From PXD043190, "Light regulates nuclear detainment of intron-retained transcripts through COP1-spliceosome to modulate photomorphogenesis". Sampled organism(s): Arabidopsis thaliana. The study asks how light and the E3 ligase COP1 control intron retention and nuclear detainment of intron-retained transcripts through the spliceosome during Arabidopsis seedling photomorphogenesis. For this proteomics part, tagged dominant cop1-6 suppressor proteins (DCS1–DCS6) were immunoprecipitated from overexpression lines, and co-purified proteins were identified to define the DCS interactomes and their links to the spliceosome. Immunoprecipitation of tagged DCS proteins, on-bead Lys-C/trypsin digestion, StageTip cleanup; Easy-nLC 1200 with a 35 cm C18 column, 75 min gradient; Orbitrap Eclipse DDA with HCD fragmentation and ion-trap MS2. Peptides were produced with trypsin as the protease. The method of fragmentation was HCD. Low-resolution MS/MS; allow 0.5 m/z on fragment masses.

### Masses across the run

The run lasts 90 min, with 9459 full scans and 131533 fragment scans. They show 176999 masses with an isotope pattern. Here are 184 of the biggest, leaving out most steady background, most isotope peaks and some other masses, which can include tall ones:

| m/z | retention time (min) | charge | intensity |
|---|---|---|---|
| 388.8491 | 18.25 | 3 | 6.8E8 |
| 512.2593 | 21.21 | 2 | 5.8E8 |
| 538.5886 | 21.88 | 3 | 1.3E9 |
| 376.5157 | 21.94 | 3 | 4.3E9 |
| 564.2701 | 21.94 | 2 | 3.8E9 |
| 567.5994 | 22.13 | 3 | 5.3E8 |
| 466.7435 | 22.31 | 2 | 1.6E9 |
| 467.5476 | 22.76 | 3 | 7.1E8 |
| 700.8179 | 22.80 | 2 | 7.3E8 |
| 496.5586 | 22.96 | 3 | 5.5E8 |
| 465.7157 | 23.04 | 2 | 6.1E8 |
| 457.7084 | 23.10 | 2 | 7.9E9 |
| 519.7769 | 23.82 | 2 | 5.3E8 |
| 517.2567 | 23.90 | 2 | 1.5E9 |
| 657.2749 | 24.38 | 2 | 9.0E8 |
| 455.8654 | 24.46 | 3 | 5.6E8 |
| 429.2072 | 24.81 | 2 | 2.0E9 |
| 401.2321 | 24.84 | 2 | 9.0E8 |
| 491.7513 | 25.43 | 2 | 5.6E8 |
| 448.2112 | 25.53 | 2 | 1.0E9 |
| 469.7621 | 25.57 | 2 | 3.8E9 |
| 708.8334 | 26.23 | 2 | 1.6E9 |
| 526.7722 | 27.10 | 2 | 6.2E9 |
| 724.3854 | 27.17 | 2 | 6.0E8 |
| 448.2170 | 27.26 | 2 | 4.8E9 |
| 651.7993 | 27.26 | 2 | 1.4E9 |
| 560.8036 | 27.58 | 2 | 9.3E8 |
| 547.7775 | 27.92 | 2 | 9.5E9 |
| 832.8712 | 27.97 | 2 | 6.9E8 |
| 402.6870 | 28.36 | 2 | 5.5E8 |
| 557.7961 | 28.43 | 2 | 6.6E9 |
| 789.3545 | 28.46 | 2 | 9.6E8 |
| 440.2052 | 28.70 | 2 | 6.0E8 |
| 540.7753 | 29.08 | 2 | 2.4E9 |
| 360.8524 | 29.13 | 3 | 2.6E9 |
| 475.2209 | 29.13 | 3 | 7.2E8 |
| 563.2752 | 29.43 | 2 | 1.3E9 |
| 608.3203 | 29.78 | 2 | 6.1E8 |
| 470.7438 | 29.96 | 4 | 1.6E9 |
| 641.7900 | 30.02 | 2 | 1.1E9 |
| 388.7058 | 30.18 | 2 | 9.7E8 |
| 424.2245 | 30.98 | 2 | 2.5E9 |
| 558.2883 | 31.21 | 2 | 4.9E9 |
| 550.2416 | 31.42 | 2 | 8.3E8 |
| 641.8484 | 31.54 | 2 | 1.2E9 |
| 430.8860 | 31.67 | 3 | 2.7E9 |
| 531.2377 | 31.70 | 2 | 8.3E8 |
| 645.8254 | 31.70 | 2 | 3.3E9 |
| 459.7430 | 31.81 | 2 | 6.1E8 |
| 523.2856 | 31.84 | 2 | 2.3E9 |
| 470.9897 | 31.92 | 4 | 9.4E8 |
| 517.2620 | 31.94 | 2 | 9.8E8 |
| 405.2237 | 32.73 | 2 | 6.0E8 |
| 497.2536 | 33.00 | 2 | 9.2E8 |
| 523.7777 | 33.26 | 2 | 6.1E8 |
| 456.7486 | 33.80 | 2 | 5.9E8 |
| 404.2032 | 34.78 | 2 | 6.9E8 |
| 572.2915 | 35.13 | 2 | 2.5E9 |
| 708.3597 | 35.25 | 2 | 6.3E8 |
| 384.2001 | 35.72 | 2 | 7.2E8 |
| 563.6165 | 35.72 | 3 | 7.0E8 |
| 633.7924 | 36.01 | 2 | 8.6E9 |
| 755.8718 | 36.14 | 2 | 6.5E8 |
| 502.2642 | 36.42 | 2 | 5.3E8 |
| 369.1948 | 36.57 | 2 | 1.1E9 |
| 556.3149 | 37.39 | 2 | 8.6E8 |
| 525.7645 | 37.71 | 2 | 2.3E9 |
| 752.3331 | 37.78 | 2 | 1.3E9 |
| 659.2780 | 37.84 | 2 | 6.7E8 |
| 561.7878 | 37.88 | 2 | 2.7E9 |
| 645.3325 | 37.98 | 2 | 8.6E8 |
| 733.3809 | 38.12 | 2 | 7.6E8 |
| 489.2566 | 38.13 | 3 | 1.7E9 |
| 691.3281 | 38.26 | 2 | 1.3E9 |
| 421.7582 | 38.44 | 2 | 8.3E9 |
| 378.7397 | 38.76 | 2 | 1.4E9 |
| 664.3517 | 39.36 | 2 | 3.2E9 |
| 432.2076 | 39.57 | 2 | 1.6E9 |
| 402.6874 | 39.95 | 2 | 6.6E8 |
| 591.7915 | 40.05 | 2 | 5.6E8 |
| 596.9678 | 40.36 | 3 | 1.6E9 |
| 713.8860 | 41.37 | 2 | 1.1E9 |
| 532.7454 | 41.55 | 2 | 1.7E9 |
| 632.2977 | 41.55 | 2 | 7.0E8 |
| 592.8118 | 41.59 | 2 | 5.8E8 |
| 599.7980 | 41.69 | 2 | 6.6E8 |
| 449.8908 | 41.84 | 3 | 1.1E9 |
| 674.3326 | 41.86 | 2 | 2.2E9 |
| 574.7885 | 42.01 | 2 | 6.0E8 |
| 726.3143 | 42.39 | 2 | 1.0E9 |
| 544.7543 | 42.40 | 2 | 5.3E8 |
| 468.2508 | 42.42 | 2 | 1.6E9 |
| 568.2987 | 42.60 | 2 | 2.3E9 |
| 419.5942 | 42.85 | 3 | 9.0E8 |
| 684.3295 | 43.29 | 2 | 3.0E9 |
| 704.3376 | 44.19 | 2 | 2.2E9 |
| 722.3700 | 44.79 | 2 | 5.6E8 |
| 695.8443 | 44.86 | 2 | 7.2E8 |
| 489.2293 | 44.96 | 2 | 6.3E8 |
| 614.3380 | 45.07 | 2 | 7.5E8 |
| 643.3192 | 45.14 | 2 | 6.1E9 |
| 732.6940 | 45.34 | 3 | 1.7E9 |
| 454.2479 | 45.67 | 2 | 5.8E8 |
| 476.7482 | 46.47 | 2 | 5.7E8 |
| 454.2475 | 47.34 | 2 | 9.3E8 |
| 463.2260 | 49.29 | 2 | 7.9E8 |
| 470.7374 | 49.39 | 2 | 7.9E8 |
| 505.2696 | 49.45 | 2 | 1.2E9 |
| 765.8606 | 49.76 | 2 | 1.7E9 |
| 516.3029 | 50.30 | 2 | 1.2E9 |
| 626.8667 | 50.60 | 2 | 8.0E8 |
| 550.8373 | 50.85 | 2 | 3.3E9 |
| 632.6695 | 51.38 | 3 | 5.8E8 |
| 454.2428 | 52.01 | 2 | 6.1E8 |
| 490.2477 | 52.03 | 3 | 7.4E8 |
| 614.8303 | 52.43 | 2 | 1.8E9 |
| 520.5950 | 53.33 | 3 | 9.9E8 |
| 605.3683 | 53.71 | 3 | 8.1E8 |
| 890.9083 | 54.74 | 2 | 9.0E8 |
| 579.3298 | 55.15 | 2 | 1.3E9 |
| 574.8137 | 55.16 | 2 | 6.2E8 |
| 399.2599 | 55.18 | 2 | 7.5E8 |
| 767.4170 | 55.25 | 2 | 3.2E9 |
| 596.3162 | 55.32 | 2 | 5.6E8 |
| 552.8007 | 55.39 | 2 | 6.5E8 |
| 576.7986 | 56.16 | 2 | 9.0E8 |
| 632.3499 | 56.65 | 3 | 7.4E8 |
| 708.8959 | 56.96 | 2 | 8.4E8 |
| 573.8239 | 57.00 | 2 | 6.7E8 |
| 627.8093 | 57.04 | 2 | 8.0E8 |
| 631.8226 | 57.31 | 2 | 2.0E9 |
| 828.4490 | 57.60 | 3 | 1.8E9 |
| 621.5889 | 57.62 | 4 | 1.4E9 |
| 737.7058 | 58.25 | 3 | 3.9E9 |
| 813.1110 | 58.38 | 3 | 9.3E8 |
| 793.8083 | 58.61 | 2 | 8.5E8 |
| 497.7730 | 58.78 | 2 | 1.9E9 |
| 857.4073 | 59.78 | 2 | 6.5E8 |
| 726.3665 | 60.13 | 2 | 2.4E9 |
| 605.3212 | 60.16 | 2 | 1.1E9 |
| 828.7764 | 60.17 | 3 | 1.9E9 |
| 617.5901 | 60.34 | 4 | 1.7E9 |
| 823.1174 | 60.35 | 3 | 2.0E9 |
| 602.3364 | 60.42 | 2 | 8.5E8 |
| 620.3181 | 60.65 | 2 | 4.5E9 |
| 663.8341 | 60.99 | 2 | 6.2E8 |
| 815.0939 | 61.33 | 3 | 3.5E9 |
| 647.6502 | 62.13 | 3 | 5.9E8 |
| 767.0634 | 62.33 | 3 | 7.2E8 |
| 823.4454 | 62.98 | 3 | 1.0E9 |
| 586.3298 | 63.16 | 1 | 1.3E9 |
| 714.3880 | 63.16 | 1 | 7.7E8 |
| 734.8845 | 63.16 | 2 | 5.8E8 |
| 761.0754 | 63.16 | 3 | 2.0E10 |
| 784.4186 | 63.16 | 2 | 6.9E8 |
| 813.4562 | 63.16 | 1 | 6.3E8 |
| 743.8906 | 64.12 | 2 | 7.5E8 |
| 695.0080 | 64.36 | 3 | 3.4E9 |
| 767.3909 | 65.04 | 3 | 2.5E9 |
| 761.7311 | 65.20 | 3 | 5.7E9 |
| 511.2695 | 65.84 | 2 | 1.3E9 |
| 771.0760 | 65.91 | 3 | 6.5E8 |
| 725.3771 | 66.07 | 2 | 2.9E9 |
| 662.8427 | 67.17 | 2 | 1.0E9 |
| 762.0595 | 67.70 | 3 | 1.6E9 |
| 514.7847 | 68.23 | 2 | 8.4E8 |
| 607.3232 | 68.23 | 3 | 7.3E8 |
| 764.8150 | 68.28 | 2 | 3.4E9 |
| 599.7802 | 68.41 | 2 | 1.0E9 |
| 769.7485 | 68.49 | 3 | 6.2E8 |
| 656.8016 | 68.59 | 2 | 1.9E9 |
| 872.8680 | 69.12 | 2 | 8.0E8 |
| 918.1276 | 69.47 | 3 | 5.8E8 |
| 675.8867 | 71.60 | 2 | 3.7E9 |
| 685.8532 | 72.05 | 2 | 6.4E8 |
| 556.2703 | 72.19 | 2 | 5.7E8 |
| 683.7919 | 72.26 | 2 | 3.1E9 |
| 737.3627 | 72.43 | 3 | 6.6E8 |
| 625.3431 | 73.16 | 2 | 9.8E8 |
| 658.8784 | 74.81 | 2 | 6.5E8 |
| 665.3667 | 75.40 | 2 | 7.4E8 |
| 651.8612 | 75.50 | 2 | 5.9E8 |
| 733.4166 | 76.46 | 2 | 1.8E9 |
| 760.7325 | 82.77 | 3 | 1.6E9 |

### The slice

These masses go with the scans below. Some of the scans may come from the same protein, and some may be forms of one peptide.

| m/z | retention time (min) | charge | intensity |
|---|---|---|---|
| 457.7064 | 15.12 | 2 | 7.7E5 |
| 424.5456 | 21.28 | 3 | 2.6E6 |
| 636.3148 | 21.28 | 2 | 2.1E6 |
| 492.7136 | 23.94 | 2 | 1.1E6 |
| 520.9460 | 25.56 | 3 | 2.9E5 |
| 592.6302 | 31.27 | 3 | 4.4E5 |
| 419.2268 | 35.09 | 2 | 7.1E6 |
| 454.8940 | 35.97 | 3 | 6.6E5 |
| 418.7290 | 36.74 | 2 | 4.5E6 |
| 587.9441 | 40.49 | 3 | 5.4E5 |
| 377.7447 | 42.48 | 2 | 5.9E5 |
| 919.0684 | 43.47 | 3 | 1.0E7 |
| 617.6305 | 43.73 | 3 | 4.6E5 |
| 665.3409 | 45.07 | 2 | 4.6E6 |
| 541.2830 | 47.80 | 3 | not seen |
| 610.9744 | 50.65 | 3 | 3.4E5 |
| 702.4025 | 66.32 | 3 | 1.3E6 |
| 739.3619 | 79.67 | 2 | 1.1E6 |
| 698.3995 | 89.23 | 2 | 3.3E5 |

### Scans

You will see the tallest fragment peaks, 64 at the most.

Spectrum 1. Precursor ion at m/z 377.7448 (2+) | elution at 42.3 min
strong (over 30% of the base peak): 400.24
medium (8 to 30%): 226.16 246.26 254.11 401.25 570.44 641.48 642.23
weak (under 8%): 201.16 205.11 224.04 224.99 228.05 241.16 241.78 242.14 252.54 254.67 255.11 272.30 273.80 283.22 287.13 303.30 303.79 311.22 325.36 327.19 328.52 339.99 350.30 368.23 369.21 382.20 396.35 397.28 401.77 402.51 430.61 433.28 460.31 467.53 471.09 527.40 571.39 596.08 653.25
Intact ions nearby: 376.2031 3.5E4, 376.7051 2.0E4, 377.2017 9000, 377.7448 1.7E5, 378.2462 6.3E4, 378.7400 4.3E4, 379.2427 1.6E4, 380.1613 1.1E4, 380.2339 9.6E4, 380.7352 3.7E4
Proposed sequence: LAGIPGVK (0.99)
Fragment matches: 246.26 [y2], 303.30 [y3], 400.24 [y4], 570.44 [y6], 641.48 [y7], 242.14 [b3], 401.25 [y4 iso1], 571.39 [y6 iso1]

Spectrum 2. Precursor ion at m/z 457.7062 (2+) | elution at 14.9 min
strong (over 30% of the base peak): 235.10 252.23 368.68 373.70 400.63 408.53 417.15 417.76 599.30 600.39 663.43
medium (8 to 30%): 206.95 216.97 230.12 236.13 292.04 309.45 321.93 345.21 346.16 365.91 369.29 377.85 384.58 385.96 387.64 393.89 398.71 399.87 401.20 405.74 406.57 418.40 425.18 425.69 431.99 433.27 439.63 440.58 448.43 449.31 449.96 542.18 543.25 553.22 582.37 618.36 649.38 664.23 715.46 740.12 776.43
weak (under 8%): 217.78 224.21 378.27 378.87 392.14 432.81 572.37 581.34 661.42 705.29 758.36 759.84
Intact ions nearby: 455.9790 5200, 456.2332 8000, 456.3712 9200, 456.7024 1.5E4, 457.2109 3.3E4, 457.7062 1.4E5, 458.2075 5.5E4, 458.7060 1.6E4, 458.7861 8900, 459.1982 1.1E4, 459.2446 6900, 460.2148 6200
Proposed sequence: no confident match

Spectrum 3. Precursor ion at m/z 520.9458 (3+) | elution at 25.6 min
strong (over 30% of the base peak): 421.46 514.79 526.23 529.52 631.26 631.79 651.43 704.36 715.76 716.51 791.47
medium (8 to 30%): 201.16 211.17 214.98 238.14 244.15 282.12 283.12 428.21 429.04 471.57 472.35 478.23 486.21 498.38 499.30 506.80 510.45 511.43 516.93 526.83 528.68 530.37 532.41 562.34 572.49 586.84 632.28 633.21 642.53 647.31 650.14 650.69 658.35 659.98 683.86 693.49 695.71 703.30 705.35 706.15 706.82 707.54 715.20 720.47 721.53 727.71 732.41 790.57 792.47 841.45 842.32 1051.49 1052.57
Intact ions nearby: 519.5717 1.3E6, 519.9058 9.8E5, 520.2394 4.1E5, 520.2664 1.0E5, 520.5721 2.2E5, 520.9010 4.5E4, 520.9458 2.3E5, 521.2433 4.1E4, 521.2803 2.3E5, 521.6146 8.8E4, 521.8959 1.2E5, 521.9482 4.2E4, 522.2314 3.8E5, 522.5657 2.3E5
Proposed sequence: NGKPLPIHGDGSNVR (0.99)
Fragment matches: 532.41 [y5], 647.31 [y6], 704.36 [y7], 841.45 [y8], 478.23 [y9(2+)], 1051.49 [y10], 526.23 [y10(2+)], 631.26 [y12(2+)], 695.71 [y13(2+)], 510.45 [b5], 720.47 [b7], 282.12 [b3-H2O], 421.46 [y8(2+) or y12(3+)], 705.35 [y7 iso1], 842.32 [y8 iso1], 1052.57 [y10 iso1]

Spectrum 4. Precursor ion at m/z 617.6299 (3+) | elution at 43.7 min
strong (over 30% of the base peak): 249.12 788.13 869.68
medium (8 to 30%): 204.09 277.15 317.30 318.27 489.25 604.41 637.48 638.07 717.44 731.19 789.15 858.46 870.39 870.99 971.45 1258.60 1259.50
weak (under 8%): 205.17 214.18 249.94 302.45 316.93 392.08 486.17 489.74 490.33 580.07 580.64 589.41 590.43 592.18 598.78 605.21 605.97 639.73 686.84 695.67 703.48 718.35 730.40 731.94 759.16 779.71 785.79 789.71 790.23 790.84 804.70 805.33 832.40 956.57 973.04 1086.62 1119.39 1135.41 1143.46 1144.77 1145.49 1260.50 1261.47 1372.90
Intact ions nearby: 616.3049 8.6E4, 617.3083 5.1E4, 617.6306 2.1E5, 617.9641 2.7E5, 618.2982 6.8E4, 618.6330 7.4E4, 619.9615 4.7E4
Proposed sequence: IYDADDRGEVIDGDLGK (0.99)
Fragment matches: 204.09 [y2], 317.30 [y3], 489.25 [y5], 604.41 [y6], 717.44 [y7], 637.48 [y12(2+)], 730.40 [y14(2+)], 788.13 [y15(2+)], 869.68 [y16(2+)], 277.15 [b2], 392.08 [b3], 832.40 [b7-NH3], 249.12 [a2], 605.21 [y6 iso1], 718.35 [y7 iso1]

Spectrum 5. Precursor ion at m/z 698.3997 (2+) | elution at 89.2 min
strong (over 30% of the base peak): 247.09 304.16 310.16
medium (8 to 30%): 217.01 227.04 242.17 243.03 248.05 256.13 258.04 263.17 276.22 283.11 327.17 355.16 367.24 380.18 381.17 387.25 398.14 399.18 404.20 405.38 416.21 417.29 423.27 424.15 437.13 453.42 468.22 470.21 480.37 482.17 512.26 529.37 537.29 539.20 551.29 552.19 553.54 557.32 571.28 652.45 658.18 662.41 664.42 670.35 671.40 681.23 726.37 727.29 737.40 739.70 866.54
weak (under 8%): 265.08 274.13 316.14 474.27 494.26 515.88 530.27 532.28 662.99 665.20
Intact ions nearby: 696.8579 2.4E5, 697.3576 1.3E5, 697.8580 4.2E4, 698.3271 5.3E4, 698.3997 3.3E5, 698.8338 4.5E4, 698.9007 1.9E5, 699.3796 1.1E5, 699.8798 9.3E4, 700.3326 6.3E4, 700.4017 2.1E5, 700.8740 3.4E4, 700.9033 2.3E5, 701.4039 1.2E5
Proposed sequence: ALGIDTVPVLIGPM (0.99)
Fragment matches: 247.09 [y2], 304.16 [y3], 530.27 [y5], 726.37 [y7], 242.17 [b3], 355.16 [b4], 470.21 [b5], 571.28 [b6], 670.35 [b7], 866.54 [b9], 512.26 [y5-H2O], 327.17 [a4], 727.29 [y7 iso1]

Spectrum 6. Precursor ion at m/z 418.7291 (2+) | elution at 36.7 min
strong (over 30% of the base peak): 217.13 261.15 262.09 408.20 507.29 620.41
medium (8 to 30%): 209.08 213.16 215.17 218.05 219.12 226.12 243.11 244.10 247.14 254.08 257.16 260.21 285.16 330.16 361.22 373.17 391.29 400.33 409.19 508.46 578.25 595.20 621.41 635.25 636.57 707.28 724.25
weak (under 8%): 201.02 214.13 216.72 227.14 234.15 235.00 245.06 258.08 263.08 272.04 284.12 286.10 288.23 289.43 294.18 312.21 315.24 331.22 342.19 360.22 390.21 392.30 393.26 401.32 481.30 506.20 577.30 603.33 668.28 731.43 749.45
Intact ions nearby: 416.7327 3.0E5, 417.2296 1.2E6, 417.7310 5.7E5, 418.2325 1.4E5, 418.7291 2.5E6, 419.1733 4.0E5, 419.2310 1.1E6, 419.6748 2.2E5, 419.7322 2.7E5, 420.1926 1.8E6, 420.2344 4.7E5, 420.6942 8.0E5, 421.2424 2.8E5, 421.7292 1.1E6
Proposed sequence: SELVFNK (0.99)
Fragment matches: 261.15 [y2], 408.20 [y3], 507.29 [y4], 620.41 [y5], 749.45 [y6], 217.13 [b2], 330.16 [b3], 243.11 [y2-H2O], 244.10 [y2-NH3], 390.21 [y3-H2O], 603.33 [y5-NH3], 731.43 [y6-H2O], 312.21 [b3-H2O], 409.19 [y3 iso1], 508.46 [y4 iso1], 621.41 [y5 iso1]

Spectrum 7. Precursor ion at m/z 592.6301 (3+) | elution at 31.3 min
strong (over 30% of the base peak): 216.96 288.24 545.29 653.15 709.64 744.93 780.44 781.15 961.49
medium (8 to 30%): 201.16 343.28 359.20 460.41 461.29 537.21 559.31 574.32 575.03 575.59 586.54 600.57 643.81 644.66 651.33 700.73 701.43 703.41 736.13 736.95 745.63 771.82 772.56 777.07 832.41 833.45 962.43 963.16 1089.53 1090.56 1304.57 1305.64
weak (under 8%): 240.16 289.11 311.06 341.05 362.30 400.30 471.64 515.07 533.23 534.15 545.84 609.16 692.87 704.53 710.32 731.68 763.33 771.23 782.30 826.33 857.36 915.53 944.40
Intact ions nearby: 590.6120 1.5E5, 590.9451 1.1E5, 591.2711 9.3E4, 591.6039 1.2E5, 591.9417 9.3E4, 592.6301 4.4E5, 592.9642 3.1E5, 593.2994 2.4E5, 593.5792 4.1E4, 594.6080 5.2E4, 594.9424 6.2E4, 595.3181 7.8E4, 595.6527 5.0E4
Proposed sequence: SEAALSQKEEENTALR (0.99)
Fragment matches: 288.24 [y2], 359.20 [y3], 460.41 [y4], 574.32 [y5], 703.41 [y6], 832.41 [y7], 961.49 [y8], 1089.53 [y9], 545.29 [y9(2+)], 609.16 [y10(2+)], 1304.57 [y11], 653.15 [y11(2+)], 780.44 [y14(2+)], 216.96 [b2], 559.31 [b6], 537.21 [b10(2+)], 643.81 [y11-H2O(2+)], 341.05 [b4-H2O], 709.64 [y12(2+) or b13(2+)], 744.93 [y13(2+) or b14(2+)], 833.45 [y7 iso1], 962.43 [y8 iso1], 1090.56 [y9 iso1]

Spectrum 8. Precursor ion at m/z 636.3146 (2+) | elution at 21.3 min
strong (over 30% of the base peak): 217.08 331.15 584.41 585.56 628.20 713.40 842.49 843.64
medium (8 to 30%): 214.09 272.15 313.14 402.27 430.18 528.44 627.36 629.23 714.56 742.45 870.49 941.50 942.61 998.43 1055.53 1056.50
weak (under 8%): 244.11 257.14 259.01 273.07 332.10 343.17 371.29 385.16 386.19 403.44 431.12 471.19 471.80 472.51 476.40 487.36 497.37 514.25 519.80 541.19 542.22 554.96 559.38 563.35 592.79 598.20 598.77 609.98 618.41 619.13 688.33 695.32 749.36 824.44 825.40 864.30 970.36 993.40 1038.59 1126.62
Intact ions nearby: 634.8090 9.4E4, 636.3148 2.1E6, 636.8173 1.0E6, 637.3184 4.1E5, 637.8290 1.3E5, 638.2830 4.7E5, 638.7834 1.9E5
Proposed sequence: SENVEEPSKPR (0.99)
Fragment matches: 272.15 [y2], 487.36 [y4], 584.41 [y5], 713.40 [y6], 842.49 [y7], 941.50 [y8], 1055.53 [y9], 528.44 [y9(2+)], 592.79 [y10(2+)], 217.08 [b2], 331.15 [b3], 430.18 [b4], 559.38 [b5], 688.33 [b6], 695.32 [y6-H2O], 824.44 [y7-H2O], 1038.59 [y9-NH3], 313.14 [b3-H2O], 541.19 [b5-H2O], 542.22 [b5-NH3], 402.27 [a4], 627.36 [precursor-H2O(2+)], 628.20 [precursor-NH3(2+)], 431.12 [b4 iso1], 585.56 [y5 iso1], 714.56 [y6 iso1], 843.64 [y7 iso1], 942.61 [y8 iso1], 1056.50 [y9 iso1]

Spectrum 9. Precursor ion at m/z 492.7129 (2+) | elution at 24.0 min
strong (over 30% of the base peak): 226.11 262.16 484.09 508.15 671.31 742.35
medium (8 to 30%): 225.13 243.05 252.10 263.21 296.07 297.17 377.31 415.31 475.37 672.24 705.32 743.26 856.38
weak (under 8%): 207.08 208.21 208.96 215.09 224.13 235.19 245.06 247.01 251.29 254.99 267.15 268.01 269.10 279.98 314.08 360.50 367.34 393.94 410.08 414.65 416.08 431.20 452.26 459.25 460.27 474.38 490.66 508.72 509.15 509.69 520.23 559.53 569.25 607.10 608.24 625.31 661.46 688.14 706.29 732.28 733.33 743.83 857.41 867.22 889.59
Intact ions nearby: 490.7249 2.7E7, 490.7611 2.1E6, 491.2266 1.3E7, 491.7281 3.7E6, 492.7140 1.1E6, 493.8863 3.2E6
Proposed sequence: QNAYMDSR (0.99)
Fragment matches: 262.16 [y2], 377.31 [y3], 508.15 [y4], 671.31 [y5], 742.35 [y6], 856.38 [y7], 243.05 [b2], 314.08 [b3], 225.13 [b2-H2O], 226.11 [b2-NH3], 296.07 [b3-H2O], 297.17 [b3-NH3], 459.25 [b4-H2O], 460.27 [b4-NH3], 705.32 [b6-H2O], 215.09 [a2], 484.09 [precursor-H2O(2+)], 672.24 [y5 iso1], 743.26 [y6 iso1], 857.41 [y7 iso1]

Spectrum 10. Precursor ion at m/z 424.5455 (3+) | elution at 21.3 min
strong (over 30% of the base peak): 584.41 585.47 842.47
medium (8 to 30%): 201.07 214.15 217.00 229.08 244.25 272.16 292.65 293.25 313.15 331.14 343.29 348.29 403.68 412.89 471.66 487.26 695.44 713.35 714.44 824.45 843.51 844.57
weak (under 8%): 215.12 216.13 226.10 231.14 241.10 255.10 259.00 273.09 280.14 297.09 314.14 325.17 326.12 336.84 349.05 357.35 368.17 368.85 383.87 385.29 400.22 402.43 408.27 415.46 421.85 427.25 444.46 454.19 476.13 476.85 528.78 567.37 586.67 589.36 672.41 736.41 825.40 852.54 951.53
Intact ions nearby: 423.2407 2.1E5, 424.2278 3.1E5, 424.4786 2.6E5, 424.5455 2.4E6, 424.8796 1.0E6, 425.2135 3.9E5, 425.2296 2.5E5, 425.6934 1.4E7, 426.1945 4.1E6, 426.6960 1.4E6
Same neutral mass as scan 8, in a different charge state and at about the same time. Shared peaks include that scan's b2, b3, y2, y4, y5, y6 and y7.
Proposed sequence: SENVEEPSKPR (0.99)
Fragment matches: 272.16 [y2], 400.22 [y3], 487.26 [y4], 244.25 [y4(2+)], 584.41 [y5], 292.65 [y5(2+)], 713.35 [y6], 357.35 [y6(2+)], 842.47 [y7], 421.85 [y7(2+)], 471.66 [y8(2+)], 217.00 [b2], 331.14 [b3], 280.14 [b5(2+)], 255.10 [y2-NH3], 348.29 [y6-H2O(2+)], 824.45 [y7-H2O], 412.89 [y7-H2O(2+)], 313.15 [b3-H2O], 585.47 [y5 iso1], 714.44 [y6 iso1], 843.51 [y7 iso1]

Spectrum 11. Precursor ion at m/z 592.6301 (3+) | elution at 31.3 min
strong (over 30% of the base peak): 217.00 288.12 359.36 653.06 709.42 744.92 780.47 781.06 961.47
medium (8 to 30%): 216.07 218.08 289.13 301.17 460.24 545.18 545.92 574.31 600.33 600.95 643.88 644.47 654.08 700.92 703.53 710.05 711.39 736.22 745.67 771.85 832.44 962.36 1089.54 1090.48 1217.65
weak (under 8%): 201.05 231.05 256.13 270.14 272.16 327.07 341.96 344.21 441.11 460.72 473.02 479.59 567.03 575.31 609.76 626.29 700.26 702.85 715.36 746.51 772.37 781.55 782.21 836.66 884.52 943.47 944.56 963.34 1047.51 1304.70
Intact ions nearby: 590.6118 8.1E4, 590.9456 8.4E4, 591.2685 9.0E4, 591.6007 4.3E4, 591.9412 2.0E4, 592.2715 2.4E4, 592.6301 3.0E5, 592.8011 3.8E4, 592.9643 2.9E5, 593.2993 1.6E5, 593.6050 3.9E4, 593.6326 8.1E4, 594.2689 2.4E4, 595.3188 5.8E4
Same precursor as scan 7 and at about the same time. Recurring here: that scan's y6, y7, y8, y9, y9(2+), y11, y11(2+) and y14(2+).
Proposed sequence: SEAALSQKEEENTALR (0.99)
Fragment matches: 359.36 [y3], 460.24 [y4], 574.31 [y5], 703.53 [y6], 832.44 [y7], 961.47 [y8], 1089.54 [y9], 545.18 [y9(2+)], 1217.65 [y10], 1304.70 [y11], 653.06 [y11(2+)], 780.47 [y14(2+)], 217.00 [b2], 944.56 [b9], 943.47 [y8-H2O], 600.33 [y10-H2O(2+)], 643.88 [y11-H2O(2+)], 288.12 [y2 or b3], 709.42 [y12(2+) or b13(2+)], 744.92 [y13(2+) or b14(2+)], 771.85 [y14-NH3(2+) or y14-H2O(2+)], 575.31 [y5 iso1], 962.36 [y8 iso1]

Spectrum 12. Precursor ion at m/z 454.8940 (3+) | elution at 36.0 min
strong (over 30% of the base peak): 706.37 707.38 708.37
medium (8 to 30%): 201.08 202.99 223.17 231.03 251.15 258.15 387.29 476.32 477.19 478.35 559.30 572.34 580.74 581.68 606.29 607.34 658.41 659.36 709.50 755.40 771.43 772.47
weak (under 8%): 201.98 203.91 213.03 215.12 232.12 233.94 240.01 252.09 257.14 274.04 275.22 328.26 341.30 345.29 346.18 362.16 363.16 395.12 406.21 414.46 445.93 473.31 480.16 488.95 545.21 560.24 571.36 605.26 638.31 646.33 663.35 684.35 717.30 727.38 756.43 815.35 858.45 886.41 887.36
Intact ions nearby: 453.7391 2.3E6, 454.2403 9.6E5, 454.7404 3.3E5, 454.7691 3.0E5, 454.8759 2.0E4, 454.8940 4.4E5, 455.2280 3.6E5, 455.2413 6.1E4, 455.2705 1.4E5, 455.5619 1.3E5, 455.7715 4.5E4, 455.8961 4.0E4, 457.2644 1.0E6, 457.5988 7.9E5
Proposed sequence: SDAIDRDLAMQK (0.99)
Fragment matches: 275.22 [y2], 406.21 [y3], 477.19 [y4], 488.95 [y8(2+)], 580.74 [y10(2+)], 638.31 [y11(2+)], 202.99 [b2], 274.04 [b3], 658.41 [b6], 886.41 [b8], 258.15 [y2-NH3], 755.40 [b7-H2O], 387.29 [b4 or b7(2+)], 659.36 [b6 iso1], 756.43 [b7-H2O iso1], 887.36 [b8 iso1]

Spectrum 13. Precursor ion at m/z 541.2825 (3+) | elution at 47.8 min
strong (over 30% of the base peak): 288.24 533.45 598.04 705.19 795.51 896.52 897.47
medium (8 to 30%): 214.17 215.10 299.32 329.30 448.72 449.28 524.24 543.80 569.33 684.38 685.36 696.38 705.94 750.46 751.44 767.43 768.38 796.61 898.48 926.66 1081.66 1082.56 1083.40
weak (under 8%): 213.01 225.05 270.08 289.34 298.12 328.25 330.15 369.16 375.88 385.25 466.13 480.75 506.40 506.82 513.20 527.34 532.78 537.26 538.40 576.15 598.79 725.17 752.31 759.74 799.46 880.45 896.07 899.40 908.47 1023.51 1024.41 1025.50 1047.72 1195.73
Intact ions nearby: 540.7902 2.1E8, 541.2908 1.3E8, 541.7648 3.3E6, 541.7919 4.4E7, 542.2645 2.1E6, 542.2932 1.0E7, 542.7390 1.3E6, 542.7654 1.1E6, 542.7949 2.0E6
Proposed sequence: NVDVIGKPDFAYQR (0.99)
Fragment matches: 537.26 [y4], 684.38 [y5], 799.46 [y6], 896.52 [y7], 448.72 [y7(2+)], 1081.66 [y9], 598.04 [y10(2+)], 705.19 [y12(2+)], 214.17 [b2], 329.30 [b3], 524.24 [b5-NH3], 1082.56 [y9 iso1]

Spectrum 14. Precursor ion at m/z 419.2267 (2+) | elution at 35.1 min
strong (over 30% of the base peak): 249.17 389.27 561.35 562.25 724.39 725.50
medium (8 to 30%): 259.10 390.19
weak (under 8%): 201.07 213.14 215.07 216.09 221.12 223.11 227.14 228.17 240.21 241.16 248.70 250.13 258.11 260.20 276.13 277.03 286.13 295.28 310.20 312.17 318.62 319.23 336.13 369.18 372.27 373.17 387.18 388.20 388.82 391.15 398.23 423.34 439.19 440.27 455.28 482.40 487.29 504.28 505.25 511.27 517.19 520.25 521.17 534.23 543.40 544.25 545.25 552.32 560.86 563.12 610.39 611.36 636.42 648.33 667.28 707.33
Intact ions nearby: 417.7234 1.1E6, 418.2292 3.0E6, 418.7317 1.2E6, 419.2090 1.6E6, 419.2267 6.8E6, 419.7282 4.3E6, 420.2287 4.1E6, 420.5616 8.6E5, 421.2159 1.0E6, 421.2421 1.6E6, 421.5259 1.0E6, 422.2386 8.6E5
Proposed sequence: IYGDITR (0.70); or LYGDLTR (0.30)
These differ only by I and L, which have the same mass.
Fragment matches for the leading candidate: 276.13 [y2], 389.27 [y3], 504.28 [y4], 561.35 [y5], 724.39 [y6], 258.11 [y2-H2O], 372.27 [y3-NH3], 707.33 [y6-NH3], 249.17 [a2], 259.10 [b2-H2O or y2-NH3], 373.17 [y3-NH3 iso1], 390.19 [y3 iso1], 505.25 [y4 iso1], 725.50 [y6 iso1]

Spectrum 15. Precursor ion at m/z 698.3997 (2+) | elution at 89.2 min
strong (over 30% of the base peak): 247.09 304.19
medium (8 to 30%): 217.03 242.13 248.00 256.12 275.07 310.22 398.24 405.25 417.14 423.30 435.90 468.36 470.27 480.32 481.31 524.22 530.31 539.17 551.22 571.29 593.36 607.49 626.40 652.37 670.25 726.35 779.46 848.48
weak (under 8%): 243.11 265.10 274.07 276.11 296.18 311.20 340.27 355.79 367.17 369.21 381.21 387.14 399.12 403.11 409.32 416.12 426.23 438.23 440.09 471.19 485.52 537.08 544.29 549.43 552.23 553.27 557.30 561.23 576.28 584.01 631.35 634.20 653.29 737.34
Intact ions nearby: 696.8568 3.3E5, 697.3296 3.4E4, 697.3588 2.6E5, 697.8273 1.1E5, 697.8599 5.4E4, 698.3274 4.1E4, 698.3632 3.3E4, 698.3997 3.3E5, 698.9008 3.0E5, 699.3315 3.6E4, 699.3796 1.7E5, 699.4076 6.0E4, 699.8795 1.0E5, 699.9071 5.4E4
Same precursor as scan 5 and at about the same time. The peaks in common include that scan's b3, b5, b6, b7, y2, y3, y5 and y7.
Proposed sequence: ALGIDTVPVLIGPM (0.99)
Fragment matches: 247.09 [y2], 304.19 [y3], 417.14 [y4], 530.31 [y5], 726.35 [y7], 242.13 [b3], 470.27 [b5], 571.29 [b6], 670.25 [b7], 553.27 [b6-H2O], 652.37 [b7-H2O], 848.48 [b9-H2O]

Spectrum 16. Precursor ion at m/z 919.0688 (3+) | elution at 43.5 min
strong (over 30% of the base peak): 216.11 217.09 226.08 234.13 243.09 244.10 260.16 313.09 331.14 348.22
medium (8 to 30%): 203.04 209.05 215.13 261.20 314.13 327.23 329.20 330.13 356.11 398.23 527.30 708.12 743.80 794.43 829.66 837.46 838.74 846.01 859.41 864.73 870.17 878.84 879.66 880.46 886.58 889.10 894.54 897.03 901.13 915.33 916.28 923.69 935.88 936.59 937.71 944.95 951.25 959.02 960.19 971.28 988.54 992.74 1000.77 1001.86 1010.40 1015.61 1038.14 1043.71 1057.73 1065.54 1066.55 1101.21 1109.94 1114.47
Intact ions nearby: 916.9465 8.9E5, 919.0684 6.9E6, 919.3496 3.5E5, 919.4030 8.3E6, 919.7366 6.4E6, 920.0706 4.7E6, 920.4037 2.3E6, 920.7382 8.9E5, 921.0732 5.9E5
Proposed sequence: SISSGGGSGFGGYNGGSGGGGGGGSESGDSKSK picked at isotope +3 (0.25); or SISSGGGSGFGGYN[Deamidated]GGSGGGGGGGSESGDSKSK picked at isotope +2 (0.05)
The extra dalton could be deamidation or an isotope peak.
Fragment matches for the leading candidate: 234.13 [y2], 894.54 [b11], 951.25 [b12], 1114.47 [b13], 743.80 [b18(2+)], 829.66 [b21(2+)], 886.58 [b23(2+)], 1066.55 [b27(2+)], 260.16 [a3], 837.46 [y8 or b10]

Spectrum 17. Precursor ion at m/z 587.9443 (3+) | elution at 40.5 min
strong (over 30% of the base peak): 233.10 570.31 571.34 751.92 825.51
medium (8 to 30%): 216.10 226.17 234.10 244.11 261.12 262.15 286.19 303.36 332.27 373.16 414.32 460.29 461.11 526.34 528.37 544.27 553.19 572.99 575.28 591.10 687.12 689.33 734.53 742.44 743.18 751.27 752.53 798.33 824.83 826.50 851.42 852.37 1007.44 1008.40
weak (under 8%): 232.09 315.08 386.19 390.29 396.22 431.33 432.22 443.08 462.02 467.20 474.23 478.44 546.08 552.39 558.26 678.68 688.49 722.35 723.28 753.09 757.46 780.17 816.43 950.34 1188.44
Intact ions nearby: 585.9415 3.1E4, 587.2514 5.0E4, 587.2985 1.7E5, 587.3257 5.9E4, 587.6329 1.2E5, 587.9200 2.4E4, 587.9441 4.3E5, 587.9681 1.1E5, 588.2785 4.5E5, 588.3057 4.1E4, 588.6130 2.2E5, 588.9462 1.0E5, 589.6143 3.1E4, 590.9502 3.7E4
Proposed sequence: LFENNHGVEFNEANK (0.99)
Fragment matches: 332.27 [y3], 461.11 [y4], 575.28 [y5], 722.35 [y6], 851.42 [y7], 950.34 [y8], 1007.44 [y9], 572.99 [y10(2+)], 687.12 [y12(2+)], 824.83 [y14(2+)], 390.29 [b3], 315.08 [y3-NH3], 558.26 [y5-NH3], 233.10 [a2], 244.11 [y2-NH3 or b2-NH3], 261.12 [y2 or b2], 742.44 [b13-H2O(2+) or y13-H2O(2+)], 751.27 [y13(2+) or b13(2+)], 1008.40 [y9 iso1]

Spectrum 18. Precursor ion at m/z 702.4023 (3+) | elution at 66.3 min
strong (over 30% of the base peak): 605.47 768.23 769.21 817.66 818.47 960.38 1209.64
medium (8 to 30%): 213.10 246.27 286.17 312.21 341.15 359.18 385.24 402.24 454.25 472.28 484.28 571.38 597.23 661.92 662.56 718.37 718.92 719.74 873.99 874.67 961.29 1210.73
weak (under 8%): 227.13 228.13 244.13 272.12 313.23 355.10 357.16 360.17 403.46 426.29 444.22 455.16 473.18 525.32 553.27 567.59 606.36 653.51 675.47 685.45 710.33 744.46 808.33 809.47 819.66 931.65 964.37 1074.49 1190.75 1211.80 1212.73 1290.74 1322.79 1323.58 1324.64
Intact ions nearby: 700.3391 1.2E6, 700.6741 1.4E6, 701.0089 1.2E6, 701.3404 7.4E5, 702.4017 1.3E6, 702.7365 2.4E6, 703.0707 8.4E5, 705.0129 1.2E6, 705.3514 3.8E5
Proposed sequence: SVGDLVVILPGDRVPADGVVK (0.99)
Fragment matches: 246.27 [y2], 402.24 [y4], 685.45 [y7], 1209.64 [y12], 605.47 [y12(2+)], 1322.79 [y13], 718.37 [y14(2+)], 768.23 [y15(2+)], 817.66 [y16(2+)], 873.99 [y17(2+)], 931.65 [y18(2+)], 960.38 [y19(2+)], 244.13 [b3], 359.18 [b4], 472.28 [b5], 571.38 [b6], 385.24 [y4-NH3], 341.15 [b4-H2O], 454.25 [b5-H2O], 553.27 [b6-H2O], 444.22 [a5], 473.18 [b5 iso1], 1210.73 [y12 iso1]

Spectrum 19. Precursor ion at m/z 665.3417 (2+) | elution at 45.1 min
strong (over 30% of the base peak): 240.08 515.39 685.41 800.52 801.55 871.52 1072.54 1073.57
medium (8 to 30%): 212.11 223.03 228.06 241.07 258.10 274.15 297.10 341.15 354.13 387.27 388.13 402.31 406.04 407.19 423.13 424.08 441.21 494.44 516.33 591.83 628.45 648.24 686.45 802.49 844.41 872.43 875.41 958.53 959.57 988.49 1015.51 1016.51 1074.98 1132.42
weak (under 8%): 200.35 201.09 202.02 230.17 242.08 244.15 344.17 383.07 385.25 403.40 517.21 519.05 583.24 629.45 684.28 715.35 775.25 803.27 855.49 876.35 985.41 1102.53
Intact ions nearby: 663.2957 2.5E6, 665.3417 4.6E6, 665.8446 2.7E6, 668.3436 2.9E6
Proposed sequence: EQGGSADGLLQVR (0.99)
Fragment matches: 274.15 [y2], 402.31 [y3], 515.39 [y4], 628.45 [y5], 685.41 [y6], 800.52 [y7], 871.52 [y8], 958.53 [y9], 1015.51 [y10], 1072.54 [y11], 258.10 [b2], 385.25 [y3-NH3], 240.08 [b2-H2O], 297.10 [b3-H2O], 354.13 [b4-H2O], 441.21 [b5-H2O], 684.28 [b8-H2O], 230.17 [a2], 344.17 [a4], 403.40 [y3 iso1], 516.33 [y4 iso1], 686.45 [y6 iso1], 801.55 [y7 iso1], 872.43 [y8 iso1], 959.57 [y9 iso1], 1016.51 [y10 iso1], 1073.57 [y11 iso1]

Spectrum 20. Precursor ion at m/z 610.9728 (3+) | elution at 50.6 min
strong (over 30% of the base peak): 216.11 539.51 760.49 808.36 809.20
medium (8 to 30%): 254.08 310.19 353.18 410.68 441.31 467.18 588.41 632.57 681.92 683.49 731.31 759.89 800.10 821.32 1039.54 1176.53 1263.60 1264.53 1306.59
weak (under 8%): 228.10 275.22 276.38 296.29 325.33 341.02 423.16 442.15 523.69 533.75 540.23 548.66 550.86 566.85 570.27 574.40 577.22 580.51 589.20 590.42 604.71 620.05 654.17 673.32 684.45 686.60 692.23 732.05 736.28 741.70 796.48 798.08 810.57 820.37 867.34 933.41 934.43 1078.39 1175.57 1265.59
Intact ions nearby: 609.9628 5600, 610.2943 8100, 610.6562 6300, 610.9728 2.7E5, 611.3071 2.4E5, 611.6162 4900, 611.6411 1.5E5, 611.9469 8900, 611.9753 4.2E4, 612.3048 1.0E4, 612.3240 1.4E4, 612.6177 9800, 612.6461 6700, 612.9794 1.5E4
Proposed sequence: TNPGVVSHNEILEMYK (0.99)
Fragment matches: 310.19 [y2], 441.31 [y3], 570.27 [y4], 683.49 [y5], 796.48 [y6], 1039.54 [y8], 1176.53 [y9], 1263.60 [y10], 632.57 [y10(2+)], 681.92 [y11(2+)], 731.31 [y12(2+)], 759.89 [y13(2+)], 808.36 [y14(2+)], 539.51 [y14(3+)], 216.11 [b2], 353.18 [b4-NH3], 442.15 [y3 iso1], 684.45 [y5 iso1], 1264.53 [y10 iso1]

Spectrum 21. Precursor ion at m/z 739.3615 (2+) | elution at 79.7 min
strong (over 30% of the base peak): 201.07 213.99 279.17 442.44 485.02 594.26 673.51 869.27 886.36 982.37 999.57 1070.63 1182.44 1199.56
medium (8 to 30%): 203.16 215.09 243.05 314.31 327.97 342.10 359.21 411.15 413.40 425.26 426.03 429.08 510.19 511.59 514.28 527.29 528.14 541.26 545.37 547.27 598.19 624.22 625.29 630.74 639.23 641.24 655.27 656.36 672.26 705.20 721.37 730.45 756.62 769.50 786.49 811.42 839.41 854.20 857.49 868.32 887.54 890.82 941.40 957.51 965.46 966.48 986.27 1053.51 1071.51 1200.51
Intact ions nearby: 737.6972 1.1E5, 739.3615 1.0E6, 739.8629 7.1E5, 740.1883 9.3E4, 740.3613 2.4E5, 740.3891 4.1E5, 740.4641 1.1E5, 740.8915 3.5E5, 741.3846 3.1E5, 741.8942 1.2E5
Proposed sequence: NVGGLSNDELAEIF (0.99)
Fragment matches: 279.17 [y2], 721.37 [y6], 213.99 [b2], 327.97 [b4], 886.36 [b9], 999.57 [b10], 1070.63 [b11], 1199.56 [b12], 510.19 [b6-H2O], 624.22 [b7-H2O], 868.32 [b9-H2O], 1053.51 [b11-NH3], 243.05 [a3], 730.45 [precursor-H2O(2+)], 887.54 [b9 iso1], 1071.51 [b11 iso1], 1200.51 [b12 iso1]

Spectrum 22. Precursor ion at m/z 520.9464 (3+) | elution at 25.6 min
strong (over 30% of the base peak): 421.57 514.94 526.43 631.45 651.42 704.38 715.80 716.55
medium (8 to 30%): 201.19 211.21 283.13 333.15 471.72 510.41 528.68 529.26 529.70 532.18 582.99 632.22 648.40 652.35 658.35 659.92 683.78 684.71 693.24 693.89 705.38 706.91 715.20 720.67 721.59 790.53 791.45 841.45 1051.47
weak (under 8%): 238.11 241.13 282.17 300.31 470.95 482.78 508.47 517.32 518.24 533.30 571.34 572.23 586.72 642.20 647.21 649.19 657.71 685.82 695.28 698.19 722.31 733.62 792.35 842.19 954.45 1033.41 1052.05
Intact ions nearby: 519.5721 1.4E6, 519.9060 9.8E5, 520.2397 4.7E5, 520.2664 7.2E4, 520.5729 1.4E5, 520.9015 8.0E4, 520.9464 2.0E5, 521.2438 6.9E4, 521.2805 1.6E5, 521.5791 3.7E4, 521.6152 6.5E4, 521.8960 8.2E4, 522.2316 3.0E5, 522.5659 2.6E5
Same precursor as scan 3 and at about the same time. The peaks in common include that scan's b7, y5, y6, y7, y8, y10, y10(2+) and y12(2+).
Proposed sequence: NGKPLPIHGDGSNVR (0.99)
Fragment matches: 532.18 [y5], 647.21 [y6], 704.38 [y7], 841.45 [y8], 954.45 [y9], 1051.47 [y10], 526.43 [y10(2+)], 582.99 [y11(2+)], 631.45 [y12(2+)], 300.31 [b3], 510.41 [b5], 720.67 [b7], 693.89 [b14(2+)], 517.32 [y10-H2O(2+)], 282.17 [b3-H2O], 283.13 [b3-NH3], 421.57 [y8(2+) or y12(3+)], 514.94 [precursor-H2O(3+)], 705.38 [y7 iso1]

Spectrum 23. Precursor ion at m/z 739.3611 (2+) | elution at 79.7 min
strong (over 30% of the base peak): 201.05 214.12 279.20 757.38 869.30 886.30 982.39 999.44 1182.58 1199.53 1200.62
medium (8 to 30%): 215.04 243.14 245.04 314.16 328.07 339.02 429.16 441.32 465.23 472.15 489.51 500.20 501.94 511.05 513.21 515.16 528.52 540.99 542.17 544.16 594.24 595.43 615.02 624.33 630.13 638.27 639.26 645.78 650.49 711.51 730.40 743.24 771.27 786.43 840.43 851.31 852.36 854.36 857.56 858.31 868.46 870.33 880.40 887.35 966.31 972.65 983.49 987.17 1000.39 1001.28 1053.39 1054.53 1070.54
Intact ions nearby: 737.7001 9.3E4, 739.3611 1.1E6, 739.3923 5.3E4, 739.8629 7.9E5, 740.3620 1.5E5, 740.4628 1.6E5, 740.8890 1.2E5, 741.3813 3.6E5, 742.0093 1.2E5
Same precursor as scan 21 and at about the same time. The peaks in common include scan 21's b2, b4, b9, b10, b11, b12 and y2.
Proposed sequence: NVGGLSNDELAEIF (0.99)
Fragment matches: 279.20 [y2], 214.12 [b2], 328.07 [b4], 441.32 [b5], 757.38 [b8], 886.30 [b9], 999.44 [b10], 1070.54 [b11], 1199.53 [b12], 624.33 [b7-H2O], 868.46 [b9-H2O], 1182.58 [b12-NH3], 243.14 [a3], 500.20 [a6], 730.40 [precursor-H2O(2+)], 887.35 [b9 iso1], 1000.39 [b10 iso1], 1200.62 [b12 iso1]

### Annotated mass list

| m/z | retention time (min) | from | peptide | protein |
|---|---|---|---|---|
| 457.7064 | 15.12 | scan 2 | unknown | - |
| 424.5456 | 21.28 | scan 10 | SENVEEPSKPR | NOP2A |
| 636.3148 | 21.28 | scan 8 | SENVEEPSKPR | NOP2A |
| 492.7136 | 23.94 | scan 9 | QNAYMDSR | ATEH1 |
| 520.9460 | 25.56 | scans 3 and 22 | NGKPLPIHGDGSNVR | RHM3 |
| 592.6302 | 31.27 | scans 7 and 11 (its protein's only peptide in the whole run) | SEAALSQKEEENTALR | VIII-2 (rests on one peptide) |
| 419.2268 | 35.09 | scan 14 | IYGDITR (I or L uncertain) | MS3 |
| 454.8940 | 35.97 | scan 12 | SDAIDRDLAMQK | NOP2A |
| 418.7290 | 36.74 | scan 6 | SELVFNK | At1g80270 |
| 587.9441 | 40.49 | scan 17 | LFENNHGVEFNEANK | Dem-like protein (Q9SZB7) |
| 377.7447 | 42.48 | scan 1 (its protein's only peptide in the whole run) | LAGIPGVK | hypothetical protein (A0A7G2F849) (rests on one peptide) |
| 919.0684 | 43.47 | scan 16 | SISSGGGSGFGGYNGGSGGGGGGGSESGDSKSK picked at isotope +3 (only a guess) | PAA1, if the peptide is right |
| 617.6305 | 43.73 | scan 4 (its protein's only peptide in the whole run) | IYDADDRGEVIDGDLGK | STL1 (rests on one peptide) |
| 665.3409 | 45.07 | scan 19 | EQGGSADGLLQVR | ATEH1 |
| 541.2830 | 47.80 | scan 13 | NVDVIGKPDFAYQR | At3g24040 (Q6NKY9) |
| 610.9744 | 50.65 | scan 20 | TNPGVVSHNEILEMYK | RHM3 (or a close relative) |
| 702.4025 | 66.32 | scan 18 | SVGDLVVILPGDRVPADGVVK | PAA1 |
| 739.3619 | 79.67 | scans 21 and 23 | NVGGLSNDELAEIF | PGD3 |
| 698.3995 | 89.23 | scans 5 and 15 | ALGIDTVPVLIGPM | MS3 |

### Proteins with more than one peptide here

- Scans 3, 20 and 22: 2 peptides of Trifunctional UDP-glucose 4,6-dehydratase/UDP-4-keto-6-deoxy-D-glucose 3,5-epimerase/UDP-4-keto-L-rhamnose-reductase RHM3 (RHM3, Q9LH76). These scans cover residues 209-223 and 589-604 of its 664 residues. 1 of the peptides could also come from a close relative.
- Scans 5, 14 and 15: 2 peptides of 5-methyltetrahydropteroyltriglutamate--homocysteine methyltransferase 3, chloroplastic (MS3, Q0WNZ5). These scans cover residues 194-207 and 576-582 of its 812 residues.
- Scans 8, 10 and 12: 2 peptides of 25S rRNA (cytosine-C(5))-methyltransferase NOP2A (NOP2A, Q9FG73). These scans cover residues 156-167 and 640-650 of its 682 residues.
- Scans 9 and 19: 2 peptides of Calcium-binding EF hand family protein (ATEH1, Q9LM78). These scans cover residues 545-552 and 636-648 of its 1019 residues.